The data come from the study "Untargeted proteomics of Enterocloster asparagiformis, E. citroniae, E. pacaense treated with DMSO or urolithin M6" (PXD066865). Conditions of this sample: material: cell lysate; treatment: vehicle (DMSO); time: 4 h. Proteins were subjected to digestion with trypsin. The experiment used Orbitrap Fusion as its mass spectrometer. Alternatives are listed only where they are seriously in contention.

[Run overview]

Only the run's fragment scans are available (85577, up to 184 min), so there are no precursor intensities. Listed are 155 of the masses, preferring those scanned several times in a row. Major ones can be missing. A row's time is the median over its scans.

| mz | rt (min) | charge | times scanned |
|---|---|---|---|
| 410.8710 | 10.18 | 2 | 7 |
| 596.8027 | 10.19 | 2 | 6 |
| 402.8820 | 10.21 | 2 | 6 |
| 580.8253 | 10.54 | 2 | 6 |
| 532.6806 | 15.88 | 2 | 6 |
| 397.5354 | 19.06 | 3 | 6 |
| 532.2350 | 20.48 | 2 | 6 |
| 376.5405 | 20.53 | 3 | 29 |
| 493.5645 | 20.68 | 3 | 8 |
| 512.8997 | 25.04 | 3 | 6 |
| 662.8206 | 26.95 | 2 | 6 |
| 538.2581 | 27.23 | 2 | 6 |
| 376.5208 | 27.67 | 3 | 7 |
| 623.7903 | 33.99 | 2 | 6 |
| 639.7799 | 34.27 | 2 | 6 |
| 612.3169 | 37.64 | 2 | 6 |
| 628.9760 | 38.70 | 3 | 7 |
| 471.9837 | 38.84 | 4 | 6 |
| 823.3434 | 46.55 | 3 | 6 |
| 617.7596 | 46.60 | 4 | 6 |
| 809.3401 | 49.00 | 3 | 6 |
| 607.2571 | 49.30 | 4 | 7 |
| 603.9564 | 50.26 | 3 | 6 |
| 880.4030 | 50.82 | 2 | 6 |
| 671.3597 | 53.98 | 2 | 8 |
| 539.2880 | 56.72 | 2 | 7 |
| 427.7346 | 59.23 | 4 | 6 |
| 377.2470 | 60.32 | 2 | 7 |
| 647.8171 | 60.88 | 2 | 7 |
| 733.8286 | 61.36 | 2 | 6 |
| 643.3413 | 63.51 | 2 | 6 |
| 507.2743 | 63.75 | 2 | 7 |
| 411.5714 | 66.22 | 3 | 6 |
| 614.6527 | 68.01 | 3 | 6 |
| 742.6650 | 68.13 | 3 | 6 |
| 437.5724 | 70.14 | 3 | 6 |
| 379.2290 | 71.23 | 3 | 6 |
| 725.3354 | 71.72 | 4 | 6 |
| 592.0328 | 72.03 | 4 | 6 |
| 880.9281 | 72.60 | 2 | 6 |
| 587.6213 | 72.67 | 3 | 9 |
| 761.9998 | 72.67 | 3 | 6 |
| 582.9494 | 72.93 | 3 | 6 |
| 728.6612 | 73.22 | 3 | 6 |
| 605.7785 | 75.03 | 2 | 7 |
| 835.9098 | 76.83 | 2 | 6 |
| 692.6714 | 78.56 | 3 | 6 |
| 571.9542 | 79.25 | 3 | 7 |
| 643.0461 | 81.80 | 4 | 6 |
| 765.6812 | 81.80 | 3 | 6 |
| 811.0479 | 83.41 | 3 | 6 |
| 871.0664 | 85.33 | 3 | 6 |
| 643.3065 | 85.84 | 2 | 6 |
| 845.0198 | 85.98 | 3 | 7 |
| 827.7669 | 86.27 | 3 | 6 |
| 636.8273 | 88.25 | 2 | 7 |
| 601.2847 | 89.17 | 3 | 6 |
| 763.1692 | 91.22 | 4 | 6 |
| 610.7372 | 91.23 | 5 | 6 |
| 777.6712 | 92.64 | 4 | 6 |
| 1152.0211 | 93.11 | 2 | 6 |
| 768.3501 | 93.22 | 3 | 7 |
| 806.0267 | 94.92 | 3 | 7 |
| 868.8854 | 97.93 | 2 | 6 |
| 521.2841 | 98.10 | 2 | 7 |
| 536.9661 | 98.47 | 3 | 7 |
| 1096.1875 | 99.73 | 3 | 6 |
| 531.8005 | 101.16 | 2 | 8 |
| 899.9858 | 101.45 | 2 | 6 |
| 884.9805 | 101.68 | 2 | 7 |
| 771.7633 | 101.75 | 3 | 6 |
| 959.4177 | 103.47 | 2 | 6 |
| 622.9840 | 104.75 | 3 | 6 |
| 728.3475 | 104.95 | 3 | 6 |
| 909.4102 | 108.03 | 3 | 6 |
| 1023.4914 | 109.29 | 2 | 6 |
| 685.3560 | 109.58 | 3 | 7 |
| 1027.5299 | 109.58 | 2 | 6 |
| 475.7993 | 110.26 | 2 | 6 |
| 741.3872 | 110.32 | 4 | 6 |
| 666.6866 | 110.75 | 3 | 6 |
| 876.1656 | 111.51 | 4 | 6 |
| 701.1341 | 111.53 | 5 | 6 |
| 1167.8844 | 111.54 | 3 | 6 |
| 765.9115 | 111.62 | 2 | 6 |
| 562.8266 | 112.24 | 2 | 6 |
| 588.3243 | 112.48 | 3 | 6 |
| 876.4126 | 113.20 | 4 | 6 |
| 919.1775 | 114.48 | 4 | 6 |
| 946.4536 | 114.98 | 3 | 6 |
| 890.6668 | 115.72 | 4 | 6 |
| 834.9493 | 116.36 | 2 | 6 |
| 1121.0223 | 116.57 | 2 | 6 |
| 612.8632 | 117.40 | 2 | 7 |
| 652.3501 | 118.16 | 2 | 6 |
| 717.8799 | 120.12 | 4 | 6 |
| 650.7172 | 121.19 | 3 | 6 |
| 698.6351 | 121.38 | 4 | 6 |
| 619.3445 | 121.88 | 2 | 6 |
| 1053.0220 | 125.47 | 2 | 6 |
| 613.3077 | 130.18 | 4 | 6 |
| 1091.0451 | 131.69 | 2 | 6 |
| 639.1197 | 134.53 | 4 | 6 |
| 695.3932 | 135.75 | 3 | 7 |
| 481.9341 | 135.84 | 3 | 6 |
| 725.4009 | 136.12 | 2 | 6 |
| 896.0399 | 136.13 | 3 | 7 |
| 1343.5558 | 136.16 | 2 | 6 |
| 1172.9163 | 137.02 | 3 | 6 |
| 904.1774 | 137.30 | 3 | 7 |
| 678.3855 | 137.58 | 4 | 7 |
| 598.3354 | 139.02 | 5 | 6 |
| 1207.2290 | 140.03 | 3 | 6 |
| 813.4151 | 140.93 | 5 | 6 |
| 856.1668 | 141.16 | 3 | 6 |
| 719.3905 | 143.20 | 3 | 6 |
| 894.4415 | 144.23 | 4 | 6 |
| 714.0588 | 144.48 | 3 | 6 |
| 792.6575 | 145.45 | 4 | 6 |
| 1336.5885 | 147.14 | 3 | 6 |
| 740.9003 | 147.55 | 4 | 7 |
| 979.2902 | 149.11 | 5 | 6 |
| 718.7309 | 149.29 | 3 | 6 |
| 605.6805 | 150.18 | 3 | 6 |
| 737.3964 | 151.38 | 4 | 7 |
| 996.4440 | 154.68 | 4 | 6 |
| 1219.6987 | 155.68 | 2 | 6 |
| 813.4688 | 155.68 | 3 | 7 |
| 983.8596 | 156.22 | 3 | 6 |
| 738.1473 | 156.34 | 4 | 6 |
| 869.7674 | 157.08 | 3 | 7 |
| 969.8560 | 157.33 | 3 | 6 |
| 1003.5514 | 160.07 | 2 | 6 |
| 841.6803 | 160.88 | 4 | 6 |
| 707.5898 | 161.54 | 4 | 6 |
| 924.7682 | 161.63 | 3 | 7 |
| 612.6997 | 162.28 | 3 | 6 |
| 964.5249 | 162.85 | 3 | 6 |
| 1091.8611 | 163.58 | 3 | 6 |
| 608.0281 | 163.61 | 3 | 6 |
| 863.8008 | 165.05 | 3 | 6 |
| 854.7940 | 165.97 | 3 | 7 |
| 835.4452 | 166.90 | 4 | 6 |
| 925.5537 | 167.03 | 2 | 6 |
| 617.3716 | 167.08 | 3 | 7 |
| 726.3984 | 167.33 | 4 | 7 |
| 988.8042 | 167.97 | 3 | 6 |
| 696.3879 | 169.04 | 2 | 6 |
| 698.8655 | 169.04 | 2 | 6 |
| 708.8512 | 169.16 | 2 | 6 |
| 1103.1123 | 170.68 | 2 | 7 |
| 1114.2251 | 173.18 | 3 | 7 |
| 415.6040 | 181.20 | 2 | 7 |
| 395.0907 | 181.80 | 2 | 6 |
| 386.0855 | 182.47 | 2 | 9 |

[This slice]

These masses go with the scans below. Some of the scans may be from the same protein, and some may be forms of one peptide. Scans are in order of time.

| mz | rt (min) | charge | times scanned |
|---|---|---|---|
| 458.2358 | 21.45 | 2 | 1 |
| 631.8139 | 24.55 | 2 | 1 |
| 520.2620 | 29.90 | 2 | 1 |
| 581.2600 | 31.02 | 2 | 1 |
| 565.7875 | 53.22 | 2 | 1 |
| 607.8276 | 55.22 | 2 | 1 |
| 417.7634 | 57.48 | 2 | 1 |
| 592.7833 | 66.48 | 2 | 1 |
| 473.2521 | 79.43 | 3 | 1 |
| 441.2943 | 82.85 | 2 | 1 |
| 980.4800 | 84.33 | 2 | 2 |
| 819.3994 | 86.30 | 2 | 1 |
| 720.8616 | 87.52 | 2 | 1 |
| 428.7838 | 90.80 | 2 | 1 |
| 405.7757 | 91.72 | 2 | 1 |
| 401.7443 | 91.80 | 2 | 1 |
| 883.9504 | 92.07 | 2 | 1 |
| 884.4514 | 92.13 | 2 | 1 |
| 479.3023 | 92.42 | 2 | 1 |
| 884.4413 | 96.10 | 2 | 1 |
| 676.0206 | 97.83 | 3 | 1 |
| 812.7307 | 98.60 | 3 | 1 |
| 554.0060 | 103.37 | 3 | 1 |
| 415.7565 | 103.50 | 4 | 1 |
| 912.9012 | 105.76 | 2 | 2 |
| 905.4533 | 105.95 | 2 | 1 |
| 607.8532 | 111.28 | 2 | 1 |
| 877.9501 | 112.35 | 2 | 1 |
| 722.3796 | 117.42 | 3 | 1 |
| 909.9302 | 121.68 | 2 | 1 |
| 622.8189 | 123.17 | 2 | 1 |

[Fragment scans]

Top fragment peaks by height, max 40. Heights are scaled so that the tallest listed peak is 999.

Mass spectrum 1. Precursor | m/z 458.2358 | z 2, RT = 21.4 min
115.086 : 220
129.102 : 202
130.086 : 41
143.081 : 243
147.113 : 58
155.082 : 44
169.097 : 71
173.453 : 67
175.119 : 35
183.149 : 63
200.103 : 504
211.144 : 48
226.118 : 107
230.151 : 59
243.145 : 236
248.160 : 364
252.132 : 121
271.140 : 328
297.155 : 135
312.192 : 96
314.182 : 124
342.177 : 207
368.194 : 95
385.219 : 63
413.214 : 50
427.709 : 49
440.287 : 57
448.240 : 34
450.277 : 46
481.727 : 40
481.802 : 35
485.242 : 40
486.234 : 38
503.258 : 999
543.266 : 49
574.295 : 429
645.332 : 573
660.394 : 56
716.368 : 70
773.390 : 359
Peaks accounted for: no ion series assigned
Best candidate: none found

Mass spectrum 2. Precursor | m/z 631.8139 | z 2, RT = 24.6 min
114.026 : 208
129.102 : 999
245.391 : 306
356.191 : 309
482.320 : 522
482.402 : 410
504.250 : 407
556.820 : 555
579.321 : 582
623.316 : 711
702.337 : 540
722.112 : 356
Peaks accounted for: y4 = 504.250 | b6 = 702.337 | y1-H2O = 129.102
Best candidate: KIC[+58.0055]LDAGHYGK (25%)
From: N-acetylmuramoyl-L-alanine amidase (GPL26_09365, A0AA41K5J8, Enterocloster citroniae), if the peptide is right

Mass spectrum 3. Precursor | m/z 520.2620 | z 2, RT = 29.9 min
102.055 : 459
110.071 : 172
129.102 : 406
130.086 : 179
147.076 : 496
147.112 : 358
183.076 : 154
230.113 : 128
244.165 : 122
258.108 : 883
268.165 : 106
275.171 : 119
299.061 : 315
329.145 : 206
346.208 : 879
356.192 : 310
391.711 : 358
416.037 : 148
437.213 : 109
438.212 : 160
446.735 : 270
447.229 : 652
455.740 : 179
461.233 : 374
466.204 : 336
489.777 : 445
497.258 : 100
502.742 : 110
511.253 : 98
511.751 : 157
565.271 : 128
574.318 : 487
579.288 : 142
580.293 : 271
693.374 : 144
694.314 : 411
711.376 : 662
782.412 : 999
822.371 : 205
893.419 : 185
Peaks accounted for: y1 +K = 147.112 | y3 +QA = 346.208 | y5 +VE = 574.318 | b5 = 466.204 | b6 +V = 565.271 | b7 +E = 694.314 | b8 +Q = 822.371 | y1-H2O = 129.102 | y1-NH3 = 130.086 | precursor-H2O 2+ = 511.253 | precursor-NH3 2+ = 511.751 | int(EQA) = 329.145 | imm E = 102.055 | imm H = 110.071
Best candidate: HPSSGVEQAK (70%)
From: Glycogen operon protein (ABID13_001772, A0ABV2FVT9, Enterocloster citroniae), if the peptide is right

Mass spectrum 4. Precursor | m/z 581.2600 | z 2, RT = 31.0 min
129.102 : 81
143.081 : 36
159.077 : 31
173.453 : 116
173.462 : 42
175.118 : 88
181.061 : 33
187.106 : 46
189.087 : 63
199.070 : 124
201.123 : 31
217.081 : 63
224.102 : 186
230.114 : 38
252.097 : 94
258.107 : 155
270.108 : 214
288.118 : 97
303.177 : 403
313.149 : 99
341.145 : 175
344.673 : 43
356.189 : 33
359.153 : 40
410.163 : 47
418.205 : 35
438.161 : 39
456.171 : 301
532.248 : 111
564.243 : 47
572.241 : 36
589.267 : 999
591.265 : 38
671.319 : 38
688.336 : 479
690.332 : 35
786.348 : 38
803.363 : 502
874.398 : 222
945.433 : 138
Peaks accounted for: y1 +R = 175.118 | y2 +Q = 303.177 | y3 +D = 418.205 | y4 +N = 532.248 | y5 +G = 589.267 | y6 +V = 688.336 | y6 2+ = 344.673 | y7 +D = 803.363 | y8 +A = 874.398 | y9 +A = 945.433 | b2 +ES = 217.081 | b3 +A = 288.118 | b4 +A = 359.153 | y5-NH3 = 572.241 | b2-H2O = 199.070 | b3-H2O = 270.108 | b4-H2O = 341.145 | b5-H2O = 456.171 | a2 = 189.087 | int(AA) = 143.081 | int(SA) = 159.077 | int(SAA) = 230.114 | int(AAD) = 258.107
Best candidate: ESAADVGNDQR (99%)
From: Glutamate--ammonia ligase, catalytic domain protein (glnA, C0CU24, [Clostridium] asparagiforme)

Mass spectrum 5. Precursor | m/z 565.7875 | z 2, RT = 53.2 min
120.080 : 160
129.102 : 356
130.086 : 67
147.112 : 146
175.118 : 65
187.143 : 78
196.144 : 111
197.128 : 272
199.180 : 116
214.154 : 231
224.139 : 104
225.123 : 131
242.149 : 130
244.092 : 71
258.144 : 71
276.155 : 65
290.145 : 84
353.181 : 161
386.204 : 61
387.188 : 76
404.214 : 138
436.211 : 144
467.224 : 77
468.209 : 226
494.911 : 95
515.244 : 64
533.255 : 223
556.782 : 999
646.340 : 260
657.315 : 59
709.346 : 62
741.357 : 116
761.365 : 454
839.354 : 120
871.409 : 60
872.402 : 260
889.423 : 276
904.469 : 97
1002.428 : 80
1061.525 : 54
Peaks accounted for: y1 +K = 147.112 | y2 +E = 276.155 | y3 +Q = 404.214 | y4 +E = 533.255 | y5 +L = 646.340 | y6 +D = 761.365 | y7 +Q = 889.423 | b2 +QL = 242.149 | y1-H2O = 129.102 | y1-NH3 = 130.086 | y2-H2O = 258.144 | y3-H2O = 386.204 | y3-NH3 = 387.188 | y4-H2O = 515.244 | y7-H2O = 871.409 | y7-NH3 = 872.402 | y7-H2O 2+ = 436.211 | b2-H2O = 224.139 | b2-NH3 = 225.123 | b3-NH3 = 353.181 | b4-H2O = 467.224 | b4-NH3 = 468.209 | b6-H2O = 709.346 | a2 = 214.154 | precursor-H2O 2+ = 556.782 | int(QD) = 244.092
Best candidate: QLQDLEQEK (99%)
From: ABC transporter, substrate-binding protein, family 5 (CLOSTASPAR_04979, C0D6T2, [Clostridium] asparagiforme)

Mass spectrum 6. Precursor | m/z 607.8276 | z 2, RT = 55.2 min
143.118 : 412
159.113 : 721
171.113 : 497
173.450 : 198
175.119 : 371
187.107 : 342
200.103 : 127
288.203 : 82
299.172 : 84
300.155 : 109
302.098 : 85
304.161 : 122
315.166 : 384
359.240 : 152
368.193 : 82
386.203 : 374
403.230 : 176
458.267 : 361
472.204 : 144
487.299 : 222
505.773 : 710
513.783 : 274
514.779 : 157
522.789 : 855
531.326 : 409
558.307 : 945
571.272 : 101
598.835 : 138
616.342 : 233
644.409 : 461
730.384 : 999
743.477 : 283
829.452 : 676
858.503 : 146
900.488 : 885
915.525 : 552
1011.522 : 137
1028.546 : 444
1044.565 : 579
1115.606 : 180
Peaks accounted for: y1 +R = 175.119 | y2 +L = 288.203 | y3 +A = 359.240 | y4 +Q = 487.299 | y5 +E = 616.342 | y6 +N = 730.384 | y7 +V = 829.452 | y8 +A = 900.488 | y9 +Q = 1028.546 | y9 2+ = 514.779 | b2 +SV = 187.107 | b3 +Q = 315.166 | b4 +A = 386.203 | y9-NH3 = 1011.522 | y9-H2O 2+ = 505.773 | b4-H2O = 368.193 | a2 = 159.113 | int(QA) = 200.103 | int(VQA) = 299.172
Best candidate: SVQAVNEQALR (99%)
From: Glutamate--ammonia ligase, catalytic domain protein (glnA, C0CU24, [Clostridium] asparagiforme)
Likely co-fragmented peptide: VAEGDVIKVER, 2+, precursor 607.84. Ions: b2 = 171.113 | b3 = 300.155 | y2 = 304.161 | y3 = 403.230 | b5 = 472.204 | y4 = 531.326 | b6 = 571.272 | y5 = 644.409 | y6 = 743.477 | y7 = 858.503 | y8 = 915.525 | y9 = 1044.565 | y10 = 1115.606

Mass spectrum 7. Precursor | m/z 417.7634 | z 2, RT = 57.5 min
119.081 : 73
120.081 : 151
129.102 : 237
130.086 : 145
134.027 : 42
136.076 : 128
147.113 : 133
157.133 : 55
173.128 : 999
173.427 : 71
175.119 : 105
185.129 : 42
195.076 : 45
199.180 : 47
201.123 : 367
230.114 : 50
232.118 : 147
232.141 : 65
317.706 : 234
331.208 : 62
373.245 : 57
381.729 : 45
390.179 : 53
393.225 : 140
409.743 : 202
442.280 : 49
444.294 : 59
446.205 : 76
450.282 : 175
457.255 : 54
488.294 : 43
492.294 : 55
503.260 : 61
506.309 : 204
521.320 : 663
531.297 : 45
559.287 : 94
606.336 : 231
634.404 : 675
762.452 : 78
Peaks accounted for: y1 +K = 147.113 | y3 +FR = 450.282 | y4 +A = 521.320 | y5 +I = 634.404 | y5 2+ = 317.706 | b2 +SL = 201.123 | y1-H2O = 129.102 | y1-NH3 = 130.086 | a2 = 173.128 | int(IA-CO) = 157.133 | int(IA) = 185.129 | int(IAFR) = 488.294 | imm F = 120.081
Best candidate: SLIAFRK (65%)
From: Glycogen operon protein (ABID13_001772, A0ABV2FVT9, Enterocloster citroniae), if the peptide is right

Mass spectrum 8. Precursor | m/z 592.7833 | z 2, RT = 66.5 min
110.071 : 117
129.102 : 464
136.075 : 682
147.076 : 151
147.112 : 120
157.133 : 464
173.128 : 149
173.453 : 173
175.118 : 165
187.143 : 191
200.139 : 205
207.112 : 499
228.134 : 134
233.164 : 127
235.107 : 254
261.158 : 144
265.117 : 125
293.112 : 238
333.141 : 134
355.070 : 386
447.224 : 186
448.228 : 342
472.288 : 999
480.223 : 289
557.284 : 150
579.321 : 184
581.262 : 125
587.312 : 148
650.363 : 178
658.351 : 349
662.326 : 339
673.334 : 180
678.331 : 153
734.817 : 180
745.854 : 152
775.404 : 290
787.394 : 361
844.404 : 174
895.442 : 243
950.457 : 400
Peaks accounted for: y1 +R = 175.118 | y4 +PSI = 472.288 | y5 +D = 587.312 | y6 +A = 658.351 | y7 +E = 787.394 | y8 +Y = 950.457 | b2 +AY = 235.107 | a2 = 207.112 | imm Y = 136.075
Best candidate: AYYEADPSIR (98%)
From: Alpha-1,4 glucan phosphorylase (WMQ36_07430, A0ABV1D4W9, Enterocloster hominis)

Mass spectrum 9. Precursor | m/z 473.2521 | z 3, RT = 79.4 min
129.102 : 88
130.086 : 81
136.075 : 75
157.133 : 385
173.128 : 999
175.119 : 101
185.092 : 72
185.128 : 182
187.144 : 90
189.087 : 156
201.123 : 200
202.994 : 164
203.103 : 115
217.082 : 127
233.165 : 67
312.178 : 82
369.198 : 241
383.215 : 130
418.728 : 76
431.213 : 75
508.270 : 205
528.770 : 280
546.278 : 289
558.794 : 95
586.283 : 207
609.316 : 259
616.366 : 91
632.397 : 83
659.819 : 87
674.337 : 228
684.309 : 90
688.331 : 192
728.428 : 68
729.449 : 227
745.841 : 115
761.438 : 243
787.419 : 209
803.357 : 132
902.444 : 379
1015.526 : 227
Peaks accounted for: y1 +R = 175.119 | y2 +H = 312.178 | y3 +A = 383.215 | y4 +Y = 546.278 | y5 +Q = 674.337 | y6 +L = 787.419 | y7 +D = 902.444 | y8 +L = 1015.526 | y8 2+ = 508.270 | y9 2+ +T = 558.794 | y10 2+ +T = 609.316 | b2 +SI = 201.123 | a2 = 173.128 | int(TT-H2O) = 185.092 | int(TT) = 203.103 | int(TTLD) = 431.213 | imm Y = 136.075
Best candidate: SITTLDLQYAHR (99%)
From: 6-carboxy-5,6,7,8-tetrahydropterin synthase (ABID13_001139, A0ABV2FTZ8, Enterocloster citroniae)

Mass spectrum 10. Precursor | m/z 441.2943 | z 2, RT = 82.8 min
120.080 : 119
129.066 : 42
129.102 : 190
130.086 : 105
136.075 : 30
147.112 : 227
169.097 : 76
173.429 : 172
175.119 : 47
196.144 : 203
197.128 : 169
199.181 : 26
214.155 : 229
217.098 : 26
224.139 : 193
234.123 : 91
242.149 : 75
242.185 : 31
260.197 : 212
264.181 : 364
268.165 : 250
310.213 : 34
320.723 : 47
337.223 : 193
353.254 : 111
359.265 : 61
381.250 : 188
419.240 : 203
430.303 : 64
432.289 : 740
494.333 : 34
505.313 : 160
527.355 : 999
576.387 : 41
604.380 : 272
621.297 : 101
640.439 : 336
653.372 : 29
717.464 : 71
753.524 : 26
Peaks accounted for: y1 +K = 147.112 | y2 +I = 260.197 | y3 +V = 359.265 | y4 +A = 430.303 | y5 +P = 527.355 | y5 2+ = 264.181 | y6 +I = 640.439 | y6 2+ = 320.723 | y7 +I = 753.524 | b2 +QI = 242.149 | y1-H2O = 129.102 | y1-NH3 = 130.086 | y2-H2O = 242.185 | b2-H2O = 224.139 | b3-H2O = 337.223 | b5-H2O = 505.313 | b6-H2O = 604.380 | b7-H2O = 717.464 | a2 = 214.155 | precursor-H2O 2+ = 432.289 | int(PA) = 169.097 | int(PAV) = 268.165 | int(IPAV) = 381.250
Best candidate: QIIPAVIK (99%)
From: Glutamate--ammonia ligase, catalytic domain protein (glnA, C0CU24, [Clostridium] asparagiforme)

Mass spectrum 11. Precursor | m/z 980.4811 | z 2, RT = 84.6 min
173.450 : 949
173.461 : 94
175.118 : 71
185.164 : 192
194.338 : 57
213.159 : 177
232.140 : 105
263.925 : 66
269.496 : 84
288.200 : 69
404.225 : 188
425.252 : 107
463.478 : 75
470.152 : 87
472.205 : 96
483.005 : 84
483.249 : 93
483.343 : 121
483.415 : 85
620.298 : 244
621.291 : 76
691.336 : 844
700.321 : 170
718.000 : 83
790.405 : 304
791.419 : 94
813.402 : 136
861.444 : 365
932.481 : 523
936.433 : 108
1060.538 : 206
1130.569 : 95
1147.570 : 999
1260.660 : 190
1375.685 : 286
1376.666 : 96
Peaks accounted for: y1 +R = 175.118 | y2 +G = 232.140 | y4 +TA = 404.225 | y6 +SE = 620.298 | y7 +A = 691.336 | y8 +V = 790.405 | y9 +A = 861.444 | y10 +A = 932.481 | y11 +Q = 1060.538 | y12 +S = 1147.570 | y13 +I = 1260.660 | y14 +D = 1375.685 | b2 +VL = 213.159 | b6 = 700.321 | b7 +I = 813.402 | a2 = 185.164 | int(DQDI) = 472.205
Best candidate: VLEDQDISQAAVASETAGR (99%)
From: Bifunctional chorismate mutase/prephenate dehydratase (ABID13_001734, A0ABV2FVQ3, Enterocloster citroniae)

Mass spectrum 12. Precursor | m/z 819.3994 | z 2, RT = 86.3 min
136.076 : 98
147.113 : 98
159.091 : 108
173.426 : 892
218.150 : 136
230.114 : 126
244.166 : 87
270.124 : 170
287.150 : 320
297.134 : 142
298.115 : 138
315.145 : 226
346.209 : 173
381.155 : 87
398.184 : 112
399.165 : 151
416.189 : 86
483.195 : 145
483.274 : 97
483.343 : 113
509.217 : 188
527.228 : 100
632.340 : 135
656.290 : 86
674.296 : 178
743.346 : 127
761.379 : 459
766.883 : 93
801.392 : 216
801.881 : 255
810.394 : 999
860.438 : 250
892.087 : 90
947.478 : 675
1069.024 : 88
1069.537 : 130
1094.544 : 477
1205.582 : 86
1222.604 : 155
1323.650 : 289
Peaks accounted for: y1 +K = 147.113 | y2 +A = 218.150 | y4 +GA = 346.209 | y7 +NTA = 632.340 | y8 +E = 761.379 | y9 +V = 860.438 | y10 +S = 947.478 | y11 +F = 1094.544 | y12 +Q = 1222.604 | y13 +T = 1323.650 | b2 +QW = 315.145 | b3 +T = 416.189 | y12-NH3 = 1205.582 | b2-H2O = 297.134 | b2-NH3 = 298.115 | b3-H2O = 398.184 | b3-NH3 = 399.165 | b4-NH3 = 527.228 | b5-NH3 = 674.296 | a2 = 287.150 | precursor-H2O 2+ = 810.394 | int(TQ) = 230.114 | imm W = 159.091
Best candidate: QWTQFSVENTAGAAK (99%)
From: Bifunctional chorismate mutase/prephenate dehydratase (ABID13_001734, A0ABV2FVQ3, Enterocloster citroniae)

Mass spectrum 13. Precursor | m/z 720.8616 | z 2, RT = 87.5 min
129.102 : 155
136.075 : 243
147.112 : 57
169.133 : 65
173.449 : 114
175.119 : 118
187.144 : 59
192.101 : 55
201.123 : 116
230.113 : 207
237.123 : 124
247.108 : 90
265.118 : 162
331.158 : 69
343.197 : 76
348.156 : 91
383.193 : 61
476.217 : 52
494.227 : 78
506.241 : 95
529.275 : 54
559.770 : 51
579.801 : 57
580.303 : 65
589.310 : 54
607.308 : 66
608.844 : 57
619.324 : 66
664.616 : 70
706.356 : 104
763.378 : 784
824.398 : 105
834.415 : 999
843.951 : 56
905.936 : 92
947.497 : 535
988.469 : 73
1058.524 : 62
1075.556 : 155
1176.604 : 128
Peaks accounted for: y1 +R = 175.119 | y4 +C[+58.0055]AV = 506.241 | y5 +I = 619.324 | y6 +S = 706.356 | y7 +G = 763.378 | y8 +A = 834.415 | y9 +L = 947.497 | y10 +Q = 1075.556 | y11 +T = 1176.604 | b2 +YT = 265.118 | b4 +TQ = 494.227 | b5 +L = 607.308 | y10-NH3 = 1058.524 | y10-H2O 2+ = 529.275 | y11-H2O 2+ = 579.801 | b2-H2O = 247.108 | b3-H2O = 348.156 | b4-H2O = 476.217 | a2 = 237.123 | int(SI) = 201.123 | int(TQ) = 230.113 | int(TTQ) = 331.158 | int(TQL) = 343.197 | imm Y = 136.075 | y11-H2O 2+ isotope = 580.303
Best candidate: YTTQLAGSIC[+58.0055]AVR (90%)
From: Glutamate--ammonia ligase, catalytic domain protein (glnA, C0CU24, [Clostridium] asparagiforme)

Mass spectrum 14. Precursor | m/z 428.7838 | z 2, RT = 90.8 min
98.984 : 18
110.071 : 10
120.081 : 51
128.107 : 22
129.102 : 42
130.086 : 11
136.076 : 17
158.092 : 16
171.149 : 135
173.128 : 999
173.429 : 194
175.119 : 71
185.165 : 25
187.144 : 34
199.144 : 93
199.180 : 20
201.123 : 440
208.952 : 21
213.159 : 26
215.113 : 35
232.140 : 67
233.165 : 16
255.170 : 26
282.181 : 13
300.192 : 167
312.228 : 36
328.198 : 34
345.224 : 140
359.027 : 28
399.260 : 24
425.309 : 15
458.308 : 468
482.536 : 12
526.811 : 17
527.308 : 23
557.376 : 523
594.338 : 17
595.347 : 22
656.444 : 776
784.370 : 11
Peaks accounted for: y1 +R = 175.119 | y2 +G = 232.140 | y3 +I = 345.224 | y4 +L = 458.308 | y5 +V = 557.376 | y6 +V = 656.444 | b2 +SI = 201.123 | b3 +V = 300.192 | b4 +V = 399.260 | y1-NH3 = 158.092 | y2-NH3 = 215.113 | y3-NH3 = 328.198 | b3-H2O = 282.181 | a2 = 173.128 | int(VV-CO) = 171.149 | int(IV-CO) = 185.165 | int(VV) = 199.144 | int(IV) = 213.159 | int(IVV) = 312.228 | int(IVVL) = 425.309
Best candidate: SIVVLIGR (99%)
From: Glycogen operon protein (ABID13_001772, A0ABV2FVT9, Enterocloster citroniae)

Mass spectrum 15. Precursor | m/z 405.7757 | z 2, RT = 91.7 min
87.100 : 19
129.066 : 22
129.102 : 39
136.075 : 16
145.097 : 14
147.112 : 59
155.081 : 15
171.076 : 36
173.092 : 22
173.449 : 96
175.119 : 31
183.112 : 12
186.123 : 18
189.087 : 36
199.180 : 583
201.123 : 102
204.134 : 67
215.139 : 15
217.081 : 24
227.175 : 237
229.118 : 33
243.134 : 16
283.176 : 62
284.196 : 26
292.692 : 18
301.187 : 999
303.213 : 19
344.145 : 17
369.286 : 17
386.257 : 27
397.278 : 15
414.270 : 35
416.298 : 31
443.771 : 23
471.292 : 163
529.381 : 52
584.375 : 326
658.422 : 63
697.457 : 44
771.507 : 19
Peaks accounted for: y1 +K = 147.112 | y2 +G = 204.134 | y3 +P = 301.187 | y4 +I = 414.270 | y5 +G = 471.292 | y6 +I = 584.375 | y6 2+ = 292.692 | y7 +L = 697.457 | b2 +LL = 227.175 | b4 +IG = 397.278 | y1-H2O = 129.102 | y2-H2O = 186.123 | y3-H2O = 283.176 | a2 = 199.180 | a4 = 369.286 | int(PG) = 155.081 | int(LIG) = 284.196
Best candidate: LLIGIPGK (99%)
From: Endonuclease MutS2 (mutS2, A0AA41FBY4, Enterocloster citroniae)

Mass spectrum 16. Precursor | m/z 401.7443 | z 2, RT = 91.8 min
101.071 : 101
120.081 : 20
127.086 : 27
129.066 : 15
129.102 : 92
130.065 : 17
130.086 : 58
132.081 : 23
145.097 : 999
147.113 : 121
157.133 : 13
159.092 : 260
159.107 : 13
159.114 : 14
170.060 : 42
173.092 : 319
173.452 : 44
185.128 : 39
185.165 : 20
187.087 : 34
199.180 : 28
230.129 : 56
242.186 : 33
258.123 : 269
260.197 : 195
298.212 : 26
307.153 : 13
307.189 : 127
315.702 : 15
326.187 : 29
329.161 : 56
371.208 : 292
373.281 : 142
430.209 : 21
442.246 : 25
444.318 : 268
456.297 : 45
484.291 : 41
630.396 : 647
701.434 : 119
Peaks accounted for: y1 +K = 147.113 | y2 +L = 260.197 | y3 +L = 373.281 | y4 +A = 444.318 | y5 +W = 630.396 | y5 2+ = 315.702 | y6 +A = 701.434 | b2 +TA = 173.092 | b4 +WA = 430.209 | y1-H2O = 129.102 | y1-NH3 = 130.086 | y2-H2O = 242.186 | y5-NH3 2+ = 307.189 | a2 = 145.097 | int(AL-CO) = 157.133 | int(AL) = 185.128 | int(AW-CO) = 230.129 | int(AW) = 258.123 | int(ALL) = 298.212 | int(AWA) = 329.161 | int(WAL) = 371.208 | int(AWAL) = 442.246 | int(WALL) = 484.291 | imm W = 159.092
Best candidate: TAWALLK (99%)
From: 6-carboxy-5,6,7,8-tetrahydropterin synthase (ABID13_001139, A0ABV2FTZ8, Enterocloster citroniae)

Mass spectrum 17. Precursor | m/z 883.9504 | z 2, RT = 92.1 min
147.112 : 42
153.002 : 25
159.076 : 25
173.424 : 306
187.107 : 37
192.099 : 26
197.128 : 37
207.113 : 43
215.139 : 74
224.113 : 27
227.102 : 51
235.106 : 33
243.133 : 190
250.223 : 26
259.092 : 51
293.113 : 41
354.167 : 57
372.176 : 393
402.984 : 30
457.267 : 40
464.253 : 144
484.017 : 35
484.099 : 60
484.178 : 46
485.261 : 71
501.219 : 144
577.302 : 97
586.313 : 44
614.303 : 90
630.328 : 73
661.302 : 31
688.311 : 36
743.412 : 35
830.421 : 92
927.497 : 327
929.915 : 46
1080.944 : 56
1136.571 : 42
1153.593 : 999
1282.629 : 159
Peaks accounted for: y7 = 630.328 | y8 +L = 743.412 | y10 +PS = 927.497 | y10 2+ = 464.253 | y12 +PE = 1153.593 | y12 2+ = 577.302 | y13 +E = 1282.629 | b2 +IE = 243.133 | b3 +E = 372.176 | b4 +I = 485.261 | b5 +E = 614.303 | y12-NH3 = 1136.571 | b3-H2O = 354.167 | a2 = 215.139 | a4 = 457.267 | int(EP) = 227.102 | int(EE) = 259.092 | int(EEIE) = 501.219
Best candidate: IEEIEPEPSLGNGGLGR (90%)
From: Alpha-1,4 glucan phosphorylase (WMQ36_07430, A0ABV1D4W9, Enterocloster hominis)

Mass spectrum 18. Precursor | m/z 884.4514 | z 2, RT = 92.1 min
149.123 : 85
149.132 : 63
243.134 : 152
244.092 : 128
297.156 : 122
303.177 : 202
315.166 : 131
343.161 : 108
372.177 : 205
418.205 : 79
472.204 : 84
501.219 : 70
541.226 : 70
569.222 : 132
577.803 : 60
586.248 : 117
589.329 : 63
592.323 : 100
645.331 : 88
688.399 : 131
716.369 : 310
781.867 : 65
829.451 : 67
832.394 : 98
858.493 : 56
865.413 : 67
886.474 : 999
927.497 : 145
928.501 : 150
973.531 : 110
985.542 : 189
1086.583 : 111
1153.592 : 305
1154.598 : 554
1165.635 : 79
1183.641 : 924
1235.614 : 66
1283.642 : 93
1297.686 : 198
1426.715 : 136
Peaks accounted for: y10 = 927.497 | y12 +PE = 1153.592 | b2 +IE = 243.134 | b3 +E = 372.177 | y10 isotope = 928.501 | y12 isotope = 1154.598
Best candidate: IEEIEPEPSLGNGGLGR picked at isotope +1 (75%)
From: Alpha-1,4 glucan phosphorylase (WMQ36_07430, A0ABV1D4W9, Enterocloster hominis), if the peptide is right

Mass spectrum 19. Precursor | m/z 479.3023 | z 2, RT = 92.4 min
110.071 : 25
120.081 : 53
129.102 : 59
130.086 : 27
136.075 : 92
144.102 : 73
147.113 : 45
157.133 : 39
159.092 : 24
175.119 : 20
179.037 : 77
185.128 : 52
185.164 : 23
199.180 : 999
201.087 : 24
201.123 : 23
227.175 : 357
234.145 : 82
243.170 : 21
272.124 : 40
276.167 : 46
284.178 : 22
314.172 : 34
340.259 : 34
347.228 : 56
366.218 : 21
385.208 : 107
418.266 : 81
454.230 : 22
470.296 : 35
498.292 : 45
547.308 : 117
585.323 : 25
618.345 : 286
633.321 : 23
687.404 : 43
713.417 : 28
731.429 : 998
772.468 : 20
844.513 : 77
Peaks accounted for: y1 +K = 147.113 | y2 +S = 234.145 | y3 +L = 347.228 | y4 +A = 418.266 | y5 +E = 547.308 | y6 +A = 618.345 | y7 +L = 731.429 | y7 2+ = 366.218 | y8 +I = 844.513 | b2 +LI = 227.175 | b3 +L = 340.259 | y1-H2O = 129.102 | y1-NH3 = 130.086 | y4-NH3 2+ = 201.123 | y7-H2O = 713.417 | a2 = 199.180 | precursor-H2O 2+ = 470.296 | int(LA-CO) = 157.133 | int(LA) = 185.128 | int(AE) = 201.087 | int(AEA) = 272.124 | int(LAE) = 314.172 | int(LAEA) = 385.208
Best candidate: LILAEALSK (99%)
From: Alpha-1,4 glucan phosphorylase (WMQ36_07430, A0ABV1D4W9, Enterocloster hominis)

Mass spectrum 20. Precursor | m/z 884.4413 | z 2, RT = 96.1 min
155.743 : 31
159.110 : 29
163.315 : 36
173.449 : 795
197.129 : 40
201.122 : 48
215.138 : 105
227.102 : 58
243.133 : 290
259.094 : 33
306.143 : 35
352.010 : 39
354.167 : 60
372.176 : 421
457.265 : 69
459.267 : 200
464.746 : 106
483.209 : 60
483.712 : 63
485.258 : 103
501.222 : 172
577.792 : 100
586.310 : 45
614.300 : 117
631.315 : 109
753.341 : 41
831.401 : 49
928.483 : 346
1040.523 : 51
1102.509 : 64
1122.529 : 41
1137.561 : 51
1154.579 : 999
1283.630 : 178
Compared with scan 17, this peptide measures about 0.98 Da heavier. Recurring here: that scan's b2, b3, b4 and b5. Moved by the same mass, divided by the ion's charge: that scan's y7 to 631.315, y10 to 928.483, y10 2+ to 464.746, y12 to 1154.579, y12 2+ to 577.792.
Peaks accounted for: y5 = 459.267 | y7 +GN(+0.98) = 631.315 | y10 +PSL = 928.483 | y10 2+ = 464.746 | y12 +PE = 1154.579 | y12 2+ = 577.792 | y13 +E = 1283.630 | b2 +IE = 243.133 | b3 +E = 372.176 | b4 +I = 485.258 | b5 +E = 614.300 | b10 = 1137.561 | b3-H2O = 354.167 | a2 = 215.138 | a4 = 457.265 | a5 = 586.310 | int(SL) = 201.122 | int(EP) = 227.102 | int(EE) = 259.094 | int(EEIE) = 501.222
Best candidate: IEEIEPEPSLGN(+0.98)GGLGR (90%)
From: Alpha-1,4 glucan phosphorylase (WMQ36_07430, A0ABV1D4W9, Enterocloster hominis)

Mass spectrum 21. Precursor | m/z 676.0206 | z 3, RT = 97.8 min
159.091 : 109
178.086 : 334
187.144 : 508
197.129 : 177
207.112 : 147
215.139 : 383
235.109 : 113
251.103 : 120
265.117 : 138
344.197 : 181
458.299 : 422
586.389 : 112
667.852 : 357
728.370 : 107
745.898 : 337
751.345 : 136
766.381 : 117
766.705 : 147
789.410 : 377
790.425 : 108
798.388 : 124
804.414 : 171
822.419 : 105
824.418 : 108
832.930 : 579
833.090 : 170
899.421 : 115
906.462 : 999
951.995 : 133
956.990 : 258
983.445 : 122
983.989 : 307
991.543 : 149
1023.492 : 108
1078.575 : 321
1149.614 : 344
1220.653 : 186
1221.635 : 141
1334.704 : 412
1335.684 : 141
Peaks accounted for: y4 = 458.299 | y5 +K = 586.389 | y8 +EEF = 991.543 | y9 +S = 1078.575 | y10 +A = 1149.614 | y11 +A = 1220.653 | y12 +N = 1334.704 | y12 2+ = 667.852 | y14 2+ +GV = 745.898 | y15 2+ +S = 789.410 | y16 2+ +S = 832.930 | y17 2+ +F = 906.462 | y18 2+ +T = 956.990 | b2 +IT = 215.139 | b2-H2O = 197.129 | b3-H2O = 344.197 | a2 = 187.144 | int(FS-CO) = 207.112 | int(FS) = 235.109
Best candidate: ITFSSGVNAASEEFKPTLK (99%)
From: 6-carboxy-5,6,7,8-tetrahydropterin synthase (ABID13_001139, A0ABV2FTZ8, Enterocloster citroniae)

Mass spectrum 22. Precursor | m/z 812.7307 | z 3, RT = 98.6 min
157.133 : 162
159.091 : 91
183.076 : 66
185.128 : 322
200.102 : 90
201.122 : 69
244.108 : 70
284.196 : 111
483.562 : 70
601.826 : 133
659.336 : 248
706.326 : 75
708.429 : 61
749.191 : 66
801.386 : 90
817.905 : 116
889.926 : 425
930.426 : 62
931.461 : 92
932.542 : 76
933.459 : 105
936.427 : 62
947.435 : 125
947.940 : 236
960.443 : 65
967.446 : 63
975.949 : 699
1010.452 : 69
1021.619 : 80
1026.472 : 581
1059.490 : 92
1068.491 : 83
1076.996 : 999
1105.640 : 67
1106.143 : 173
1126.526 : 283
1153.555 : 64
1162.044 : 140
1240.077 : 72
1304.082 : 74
Peaks accounted for: y7 = 933.459 | y9 2+ +RI = 601.826 | y10 2+ +D = 659.336 | y13 2+ +TTD = 817.905 | y15 2+ +GS = 889.926 | y16 2+ +D = 947.435 | y17 2+ +G = 975.949 | y18 2+ +T = 1026.472 | y19 2+ +T = 1076.996 | y20 2+ +V = 1126.526 | y21 2+ +A = 1162.044 | b2 +LA = 185.128 | b3 +V = 284.196 | y17-NH3 2+ = 967.446 | y19-NH3 2+ = 1068.491 | y21-NH3 2+ = 1153.555 | a2 = 157.133 | int(VT) = 201.122 | imm W = 159.091 | y16 2+ isotope = 947.940
Best candidate: LAVTTGDGSTTDDRIPTPWYNR (99%)
From: ABC transporter, substrate-binding protein, family 5 (CLOSTASPAR_04979, C0D6T2, [Clostridium] asparagiforme)

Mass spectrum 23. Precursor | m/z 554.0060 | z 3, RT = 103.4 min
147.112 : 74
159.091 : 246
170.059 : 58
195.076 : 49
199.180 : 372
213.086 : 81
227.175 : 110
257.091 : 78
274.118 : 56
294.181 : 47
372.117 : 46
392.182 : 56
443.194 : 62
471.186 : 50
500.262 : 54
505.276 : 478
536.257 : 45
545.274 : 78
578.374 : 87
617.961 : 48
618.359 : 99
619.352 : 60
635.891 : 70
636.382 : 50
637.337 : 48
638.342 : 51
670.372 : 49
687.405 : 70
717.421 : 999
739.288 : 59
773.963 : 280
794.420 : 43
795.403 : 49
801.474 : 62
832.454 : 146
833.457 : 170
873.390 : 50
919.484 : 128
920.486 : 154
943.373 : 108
Peaks accounted for: y1 +K = 147.112 | y7 = 801.474 | y10 2+ +LLK = 578.374 | y11 2+ +D = 635.891 | y12 2+ +Y = 717.421 | y13 2+ +I = 773.963 | b2 +II = 227.175 | b5 +YDL = 618.359 | a2 = 199.180 | int(IYD) = 392.182
Best candidate: IIYDLLKDKLNIAK (99%)
From: 6-carboxy-5,6,7,8-tetrahydropterin synthase (ABID13_001139, A0ABV2FTZ8, Enterocloster citroniae)

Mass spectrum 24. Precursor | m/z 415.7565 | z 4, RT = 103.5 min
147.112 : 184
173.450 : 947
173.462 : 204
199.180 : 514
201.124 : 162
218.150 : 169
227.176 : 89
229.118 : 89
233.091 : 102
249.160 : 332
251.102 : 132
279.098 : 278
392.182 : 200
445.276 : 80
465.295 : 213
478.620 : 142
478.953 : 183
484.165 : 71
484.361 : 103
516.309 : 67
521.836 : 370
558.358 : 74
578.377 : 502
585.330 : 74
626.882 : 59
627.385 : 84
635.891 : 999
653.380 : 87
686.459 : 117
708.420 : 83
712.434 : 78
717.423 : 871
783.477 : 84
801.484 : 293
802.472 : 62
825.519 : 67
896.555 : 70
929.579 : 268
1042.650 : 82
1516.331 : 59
Same neutral mass as scan 23, at another charge and at about the same time. Shared peaks include scan 23's b2, y1, y7, y10 2+, y11 2+ and y12 2+.
Peaks accounted for: y1 +K = 147.112 | y2 +A = 218.150 | y4 +NI = 445.276 | y5 +L = 558.358 | y6 +K = 686.459 | y7 +D = 801.484 | y8 +K = 929.579 | y8 2+ = 465.295 | y9 2+ +L = 521.836 | y10 2+ +L = 578.377 | y11 2+ +D = 635.891 | y12 2+ +Y = 717.423 | y12 3+ = 478.620 | y13 3+ +I = 516.309 | b2 +II = 227.176 | y2-NH3 = 201.124 | y7-H2O = 783.477 | y11-H2O 2+ = 626.882 | y12-H2O 2+ = 708.420 | a2 = 199.180 | int(DL) = 229.118 | int(YD-CO) = 251.102 | int(YD) = 279.098 | int(IYD) = 392.182 | y12 3+ isotope = 478.953 | y11-H2O 2+ isotope = 627.385
Best candidate: IIYDLLKDKLNIAK (99%)
From: 6-carboxy-5,6,7,8-tetrahydropterin synthase (ABID13_001139, A0ABV2FTZ8, Enterocloster citroniae)

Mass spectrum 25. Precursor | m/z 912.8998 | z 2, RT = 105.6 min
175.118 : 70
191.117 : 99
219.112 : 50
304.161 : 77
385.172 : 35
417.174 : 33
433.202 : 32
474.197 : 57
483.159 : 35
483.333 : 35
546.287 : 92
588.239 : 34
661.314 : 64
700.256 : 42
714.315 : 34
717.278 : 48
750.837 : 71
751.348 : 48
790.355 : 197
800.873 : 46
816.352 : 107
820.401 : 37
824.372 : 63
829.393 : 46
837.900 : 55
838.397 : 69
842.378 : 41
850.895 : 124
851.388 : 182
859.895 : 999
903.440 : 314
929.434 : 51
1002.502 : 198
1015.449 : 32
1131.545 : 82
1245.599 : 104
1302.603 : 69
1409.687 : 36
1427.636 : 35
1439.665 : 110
Peaks accounted for: no ion series assigned
Best candidate: no confident match

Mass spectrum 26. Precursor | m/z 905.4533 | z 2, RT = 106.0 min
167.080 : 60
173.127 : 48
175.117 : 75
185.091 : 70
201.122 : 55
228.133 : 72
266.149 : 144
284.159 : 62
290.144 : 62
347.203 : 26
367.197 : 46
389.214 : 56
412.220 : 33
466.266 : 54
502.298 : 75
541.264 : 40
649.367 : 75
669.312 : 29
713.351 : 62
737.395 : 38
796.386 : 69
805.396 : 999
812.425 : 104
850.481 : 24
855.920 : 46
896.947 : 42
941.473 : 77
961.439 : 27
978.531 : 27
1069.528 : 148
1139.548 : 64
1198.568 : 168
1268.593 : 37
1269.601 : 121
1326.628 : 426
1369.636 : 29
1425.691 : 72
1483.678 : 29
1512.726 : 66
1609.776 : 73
Peaks accounted for: y1 +R = 175.117 | y2 +D = 290.144 | y3 +V = 389.214 | y4 +L = 502.298 | y5 +F = 649.367 | y6 +Y = 812.425 | y7 +E = 941.473 | y8 +Q = 1069.528 | y9 +E = 1198.568 | y10 +A = 1269.601 | y11 +G = 1326.628 | y12 +V = 1425.691 | y12 2+ = 713.351 | y13 +S = 1512.726 | y14 +P = 1609.776 | y14 2+ = 805.396 | y15 2+ +T = 855.920 | b2 +VT = 201.122 | y14-H2O 2+ = 796.386 | b4-H2O = 367.197 | b5-H2O = 466.266 | a2 = 173.127 | precursor-NH3 2+ = 896.947 | int(PS-H2O) = 167.080 | int(PS) = 185.091 | int(VGA) = 228.133 | int(PSV-H2O) = 266.149 | int(PSV) = 284.159 | int(PSVGA) = 412.220
Best candidate: VTPSVGAEQEYFLVDR (99%)
From: Glutamate--ammonia ligase, catalytic domain protein (glnA, C0CU24, [Clostridium] asparagiforme)

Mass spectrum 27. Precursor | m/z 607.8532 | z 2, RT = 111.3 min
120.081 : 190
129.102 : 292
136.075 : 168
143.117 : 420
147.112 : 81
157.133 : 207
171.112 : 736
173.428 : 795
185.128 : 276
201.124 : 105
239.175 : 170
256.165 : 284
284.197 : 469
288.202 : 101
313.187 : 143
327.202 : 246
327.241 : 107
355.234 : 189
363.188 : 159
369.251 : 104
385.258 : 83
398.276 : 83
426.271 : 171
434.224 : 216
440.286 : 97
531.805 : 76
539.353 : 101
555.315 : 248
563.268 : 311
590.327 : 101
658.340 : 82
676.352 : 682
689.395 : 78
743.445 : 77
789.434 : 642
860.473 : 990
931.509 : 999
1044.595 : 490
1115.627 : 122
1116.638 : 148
Peaks accounted for: y1 +K = 147.112 | y3 +TD = 363.188 | y4 +A = 434.224 | y5 +E = 563.268 | y6 +I = 676.352 | y7 +L = 789.434 | y8 +A = 860.473 | y9 +A = 931.509 | y10 +L = 1044.595 | y11 +A = 1115.627 | b2 +VA = 171.112 | b3 +L = 284.197 | b4 +A = 355.234 | b5 +A = 426.271 | b6 +L = 539.353 | y1-H2O = 129.102 | y6-H2O = 658.340 | a2 = 143.117 | a4 = 327.241 | a5 = 398.276 | int(AL-CO) = 157.133 | int(AL) = 185.128 | int(ALA) = 256.165 | int(ALAA) = 327.202 | int(LAAL) = 369.251 | y11 isotope = 1116.638
Best candidate: VALAALIEATDK (99%)
From: Glutamate--ammonia ligase, catalytic domain protein (glnA, C0CU24, [Clostridium] asparagiforme)

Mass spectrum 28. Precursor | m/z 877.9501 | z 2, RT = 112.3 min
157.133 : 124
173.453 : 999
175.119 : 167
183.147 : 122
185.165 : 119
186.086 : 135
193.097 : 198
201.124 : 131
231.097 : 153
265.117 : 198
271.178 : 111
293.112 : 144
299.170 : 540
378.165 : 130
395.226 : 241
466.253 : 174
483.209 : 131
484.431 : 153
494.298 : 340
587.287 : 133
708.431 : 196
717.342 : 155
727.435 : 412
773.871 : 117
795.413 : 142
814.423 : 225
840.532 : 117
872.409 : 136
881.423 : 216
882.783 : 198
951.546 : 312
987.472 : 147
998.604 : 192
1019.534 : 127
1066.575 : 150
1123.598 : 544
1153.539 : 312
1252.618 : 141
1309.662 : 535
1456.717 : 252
Peaks accounted for: y3 +TFK = 395.226 | y4 +V = 494.298 | y6 +TI = 708.431 | y9 +SGV = 951.546 | y10 +D = 1066.575 | y11 +G = 1123.598 | y12 +E = 1252.618 | y13 +G = 1309.662 | y14 +F = 1456.717 | b3 +LGQ = 299.170 | a3 = 271.178
Best candidate: LGQFGEGDSGVTIVTFK (99%)
From: Endonuclease MutS2 (mutS2, A0AA41FBY4, Enterocloster citroniae)

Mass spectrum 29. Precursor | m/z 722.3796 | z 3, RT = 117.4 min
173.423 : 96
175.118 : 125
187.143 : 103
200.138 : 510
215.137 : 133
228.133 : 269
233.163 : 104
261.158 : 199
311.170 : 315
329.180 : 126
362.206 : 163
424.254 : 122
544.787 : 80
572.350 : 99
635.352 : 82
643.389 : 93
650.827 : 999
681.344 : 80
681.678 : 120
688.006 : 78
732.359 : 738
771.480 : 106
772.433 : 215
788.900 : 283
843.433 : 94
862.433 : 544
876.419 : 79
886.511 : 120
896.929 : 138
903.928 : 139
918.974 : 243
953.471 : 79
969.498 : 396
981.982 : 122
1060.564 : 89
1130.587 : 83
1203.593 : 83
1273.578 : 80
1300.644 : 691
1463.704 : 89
Peaks accounted for: y1 +R = 175.118 | y5 = 572.350 | y6 +A = 643.389 | y7 +K = 771.480 | y8 +D = 886.511 | y10 2+ +DS = 544.787 | y11 +D = 1203.593 | y12 +P = 1300.644 | y12 2+ = 650.827 | y13 +Y = 1463.704 | y13 2+ = 732.359 | y14 2+ +L = 788.900 | y15 2+ +F = 862.433 | y16 2+ +L = 918.974 | y17 2+ +T = 969.498 | b2 +NL = 228.133 | b3 +T = 329.180 | b3-H2O = 311.170 | b4-H2O = 424.254 | a2 = 200.138 | int(LT-CO) = 187.143 | int(LT) = 215.137 | int(LF-CO) = 233.163 | int(LF) = 261.158 | int(TLF) = 362.206
Best candidate: NLTLFLYPDDSDKAGQVLR (99%)
From: Alpha-1,4 glucan phosphorylase (WMQ36_07430, A0ABV1D4W9, Enterocloster hominis)

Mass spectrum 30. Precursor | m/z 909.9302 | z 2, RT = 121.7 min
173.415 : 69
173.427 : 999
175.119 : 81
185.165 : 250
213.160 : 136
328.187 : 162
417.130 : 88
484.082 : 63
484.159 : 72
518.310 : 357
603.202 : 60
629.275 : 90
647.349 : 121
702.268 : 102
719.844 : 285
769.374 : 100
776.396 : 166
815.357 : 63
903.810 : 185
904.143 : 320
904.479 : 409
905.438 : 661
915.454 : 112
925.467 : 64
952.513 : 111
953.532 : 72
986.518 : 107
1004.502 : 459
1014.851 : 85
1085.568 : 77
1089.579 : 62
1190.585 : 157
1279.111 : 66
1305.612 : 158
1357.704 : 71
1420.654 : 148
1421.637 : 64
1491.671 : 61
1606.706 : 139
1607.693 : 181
Peaks accounted for: y1 +R = 175.119 | y4 +PFV = 518.310 | y5 +E = 647.349 | y6 +E = 776.396 | y7 +E = 905.438 | y8 +V = 1004.502 | y9 +W = 1190.585 | y10 +D = 1305.612 | y12 +AD = 1491.671 | y13 +D = 1606.706 | b2 +IV = 213.160 | b3 +D = 328.187 | b6 +ADD = 629.275 | b7 +W = 815.357 | a2 = 185.165
Best candidate: IVDADDWVEEEPFVR (99%)
From: Glycosyltransferase 2-like domain-containing protein (CLOSTASPAR_01062, C0CVQ9, [Clostridium] asparagiforme)

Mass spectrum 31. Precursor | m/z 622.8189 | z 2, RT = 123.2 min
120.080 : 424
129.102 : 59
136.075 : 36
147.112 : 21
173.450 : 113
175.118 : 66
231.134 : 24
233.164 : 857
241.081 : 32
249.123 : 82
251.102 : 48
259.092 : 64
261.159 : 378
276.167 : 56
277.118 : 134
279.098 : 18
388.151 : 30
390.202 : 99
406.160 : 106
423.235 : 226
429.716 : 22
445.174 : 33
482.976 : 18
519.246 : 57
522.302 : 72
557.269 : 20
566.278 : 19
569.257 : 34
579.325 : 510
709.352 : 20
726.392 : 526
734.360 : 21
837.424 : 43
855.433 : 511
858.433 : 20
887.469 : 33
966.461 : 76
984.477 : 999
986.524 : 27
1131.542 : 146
Peaks accounted for: y1 +R = 175.118 | y2 +T = 276.167 | y3 +F = 423.235 | y4 +V = 522.302 | y5 +G = 579.325 | y6 +F = 726.392 | y7 +E = 855.433 | y8 +E = 984.477 | y9 +F = 1131.542 | y9 2+ = 566.278 | b2 +LF = 261.159 | b3 +E = 390.202 | b4 +E = 519.246 | y7-H2O = 837.424 | y8-H2O = 966.461 | y9-H2O 2+ = 557.269 | a2 = 233.164 | int(EE-H2O) = 241.081 | int(FT) = 249.123 | int(EE) = 259.092 | int(FE) = 277.118 | int(FEE-H2O) = 388.151 | int(FEE) = 406.160 | imm F = 120.080
Best candidate: LFEEFGVFTR (99%)
From: Glutamate--ammonia ligase, catalytic domain protein (glnA, C0CU24, [Clostridium] asparagiforme)

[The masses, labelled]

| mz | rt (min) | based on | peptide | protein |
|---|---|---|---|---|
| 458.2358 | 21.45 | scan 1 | no label | - |
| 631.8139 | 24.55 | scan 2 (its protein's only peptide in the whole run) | KIC[+58.0055]LDAGHYGK (only a guess) | N-acetylmuramoyl-L-alanine amidase (A0AA41K5J8), if the peptide is right (rests on one peptide) |
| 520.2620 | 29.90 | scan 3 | HPSSGVEQAK (uncertain) | Glycogen operon protein (A0ABV2FVT9), if the peptide is right |
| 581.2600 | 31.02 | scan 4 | ESAADVGNDQR | glnA |
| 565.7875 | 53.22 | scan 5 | QLQDLEQEK | ABC transporter, substrate-binding protein, family 5 (C0D6T2) |
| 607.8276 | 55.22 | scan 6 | SVQAVNEQALR | glnA |
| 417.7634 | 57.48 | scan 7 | SLIAFRK (uncertain) | Glycogen operon protein (A0ABV2FVT9), if the peptide is right |
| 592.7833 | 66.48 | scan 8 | AYYEADPSIR | Alpha-1,4 glucan phosphorylase (A0ABV1D4W9) |
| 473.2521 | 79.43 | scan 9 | SITTLDLQYAHR | 6-carboxy-5,6,7,8-tetrahydropterin synthase (A0ABV2FTZ8) |
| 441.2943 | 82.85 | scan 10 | QIIPAVIK | glnA |
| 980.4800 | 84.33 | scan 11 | VLEDQDISQAAVASETAGR | Bifunctional chorismate mutase/prephenate dehydratase (A0ABV2FVQ3) |
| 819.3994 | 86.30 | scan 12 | QWTQFSVENTAGAAK | Bifunctional chorismate mutase/prephenate dehydratase (A0ABV2FVQ3) |
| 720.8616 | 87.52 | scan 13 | YTTQLAGSIC[+58.0055]AVR | glnA |
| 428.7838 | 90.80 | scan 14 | SIVVLIGR | Glycogen operon protein (A0ABV2FVT9) |
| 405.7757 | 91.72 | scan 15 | LLIGIPGK | mutS2 |
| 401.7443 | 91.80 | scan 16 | TAWALLK | 6-carboxy-5,6,7,8-tetrahydropterin synthase (A0ABV2FTZ8) |
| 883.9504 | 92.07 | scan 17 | IEEIEPEPSLGNGGLGR | Alpha-1,4 glucan phosphorylase (A0ABV1D4W9) |
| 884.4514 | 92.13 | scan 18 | IEEIEPEPSLGNGGLGR picked at isotope +1 (uncertain) | Alpha-1,4 glucan phosphorylase (A0ABV1D4W9), if the peptide is right |
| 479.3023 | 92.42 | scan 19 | LILAEALSK | Alpha-1,4 glucan phosphorylase (A0ABV1D4W9) |
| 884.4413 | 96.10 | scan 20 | IEEIEPEPSLGN(+0.98)GGLGR | Alpha-1,4 glucan phosphorylase (A0ABV1D4W9) |
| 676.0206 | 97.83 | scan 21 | ITFSSGVNAASEEFKPTLK | 6-carboxy-5,6,7,8-tetrahydropterin synthase (A0ABV2FTZ8) |
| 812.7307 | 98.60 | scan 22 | LAVTTGDGSTTDDRIPTPWYNR | ABC transporter, substrate-binding protein, family 5 (C0D6T2) |
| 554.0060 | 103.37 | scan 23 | IIYDLLKDKLNIAK | 6-carboxy-5,6,7,8-tetrahydropterin synthase (A0ABV2FTZ8) |
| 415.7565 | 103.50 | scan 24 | IIYDLLKDKLNIAK | 6-carboxy-5,6,7,8-tetrahydropterin synthase (A0ABV2FTZ8) |
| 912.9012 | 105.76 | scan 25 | no label | - |
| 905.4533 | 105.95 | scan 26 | VTPSVGAEQEYFLVDR | glnA |
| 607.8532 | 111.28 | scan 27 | VALAALIEATDK | glnA |
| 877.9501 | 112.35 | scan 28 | LGQFGEGDSGVTIVTFK | mutS2 |
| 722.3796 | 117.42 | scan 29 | NLTLFLYPDDSDKAGQVLR | Alpha-1,4 glucan phosphorylase (A0ABV1D4W9) |
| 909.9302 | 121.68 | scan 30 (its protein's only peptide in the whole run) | IVDADDWVEEEPFVR | Glycosyltransferase 2-like domain-containing protein (C0CVQ9) (rests on one peptide) |
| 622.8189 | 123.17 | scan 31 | LFEEFGVFTR | glnA |

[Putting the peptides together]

- Scans 4, 6, 10, 13, 26, 27 and 31: 7 peptides of Glutamate--ammonia ligase, catalytic domain protein (glnA, C0CU24, [Clostridium] asparagiforme). These scans cover residues 174-184, 197-212, 377-387, 556-565, 597-617 and 644-655 of its 708 residues.
- Scans 5 and 22: 2 peptides of ABC transporter, substrate-binding protein, family 5 (CLOSTASPAR_04979, C0D6T2, [Clostridium] asparagiforme). These scans cover residues 63-84 and 491-499 of its 544 residues.
- Scans 8, 17, 19, 20 and 29: 4 peptides of Alpha-1,4 glucan phosphorylase (WMQ36_07430, A0ABV1D4W9, Enterocloster hominis). These scans cover residues 90-106, 219-237, 251-259 and 658-667 of its 757 residues. Scan 18 may belong here too.
- Scans 9, 16, 21, 23 and 24: 4 peptides of 6-carboxy-5,6,7,8-tetrahydropterin synthase (ABID13_001139, A0ABV2FTZ8, Enterocloster citroniae). These scans cover residues 3-14, 56-62 and 131-163 of its 188 residues.
- Scans 11 and 12: 2 peptides of Bifunctional chorismate mutase/prephenate dehydratase (ABID13_001734, A0ABV2FVQ3, Enterocloster citroniae). These scans cover residues 230-244 and 246-264 of its 378 residues.
- Scans 15 and 28: 2 peptides of Endonuclease MutS2 (mutS2, A0AA41FBY4, Enterocloster citroniae). These scans cover residues 486-493 and 796-812 of its 812 residues.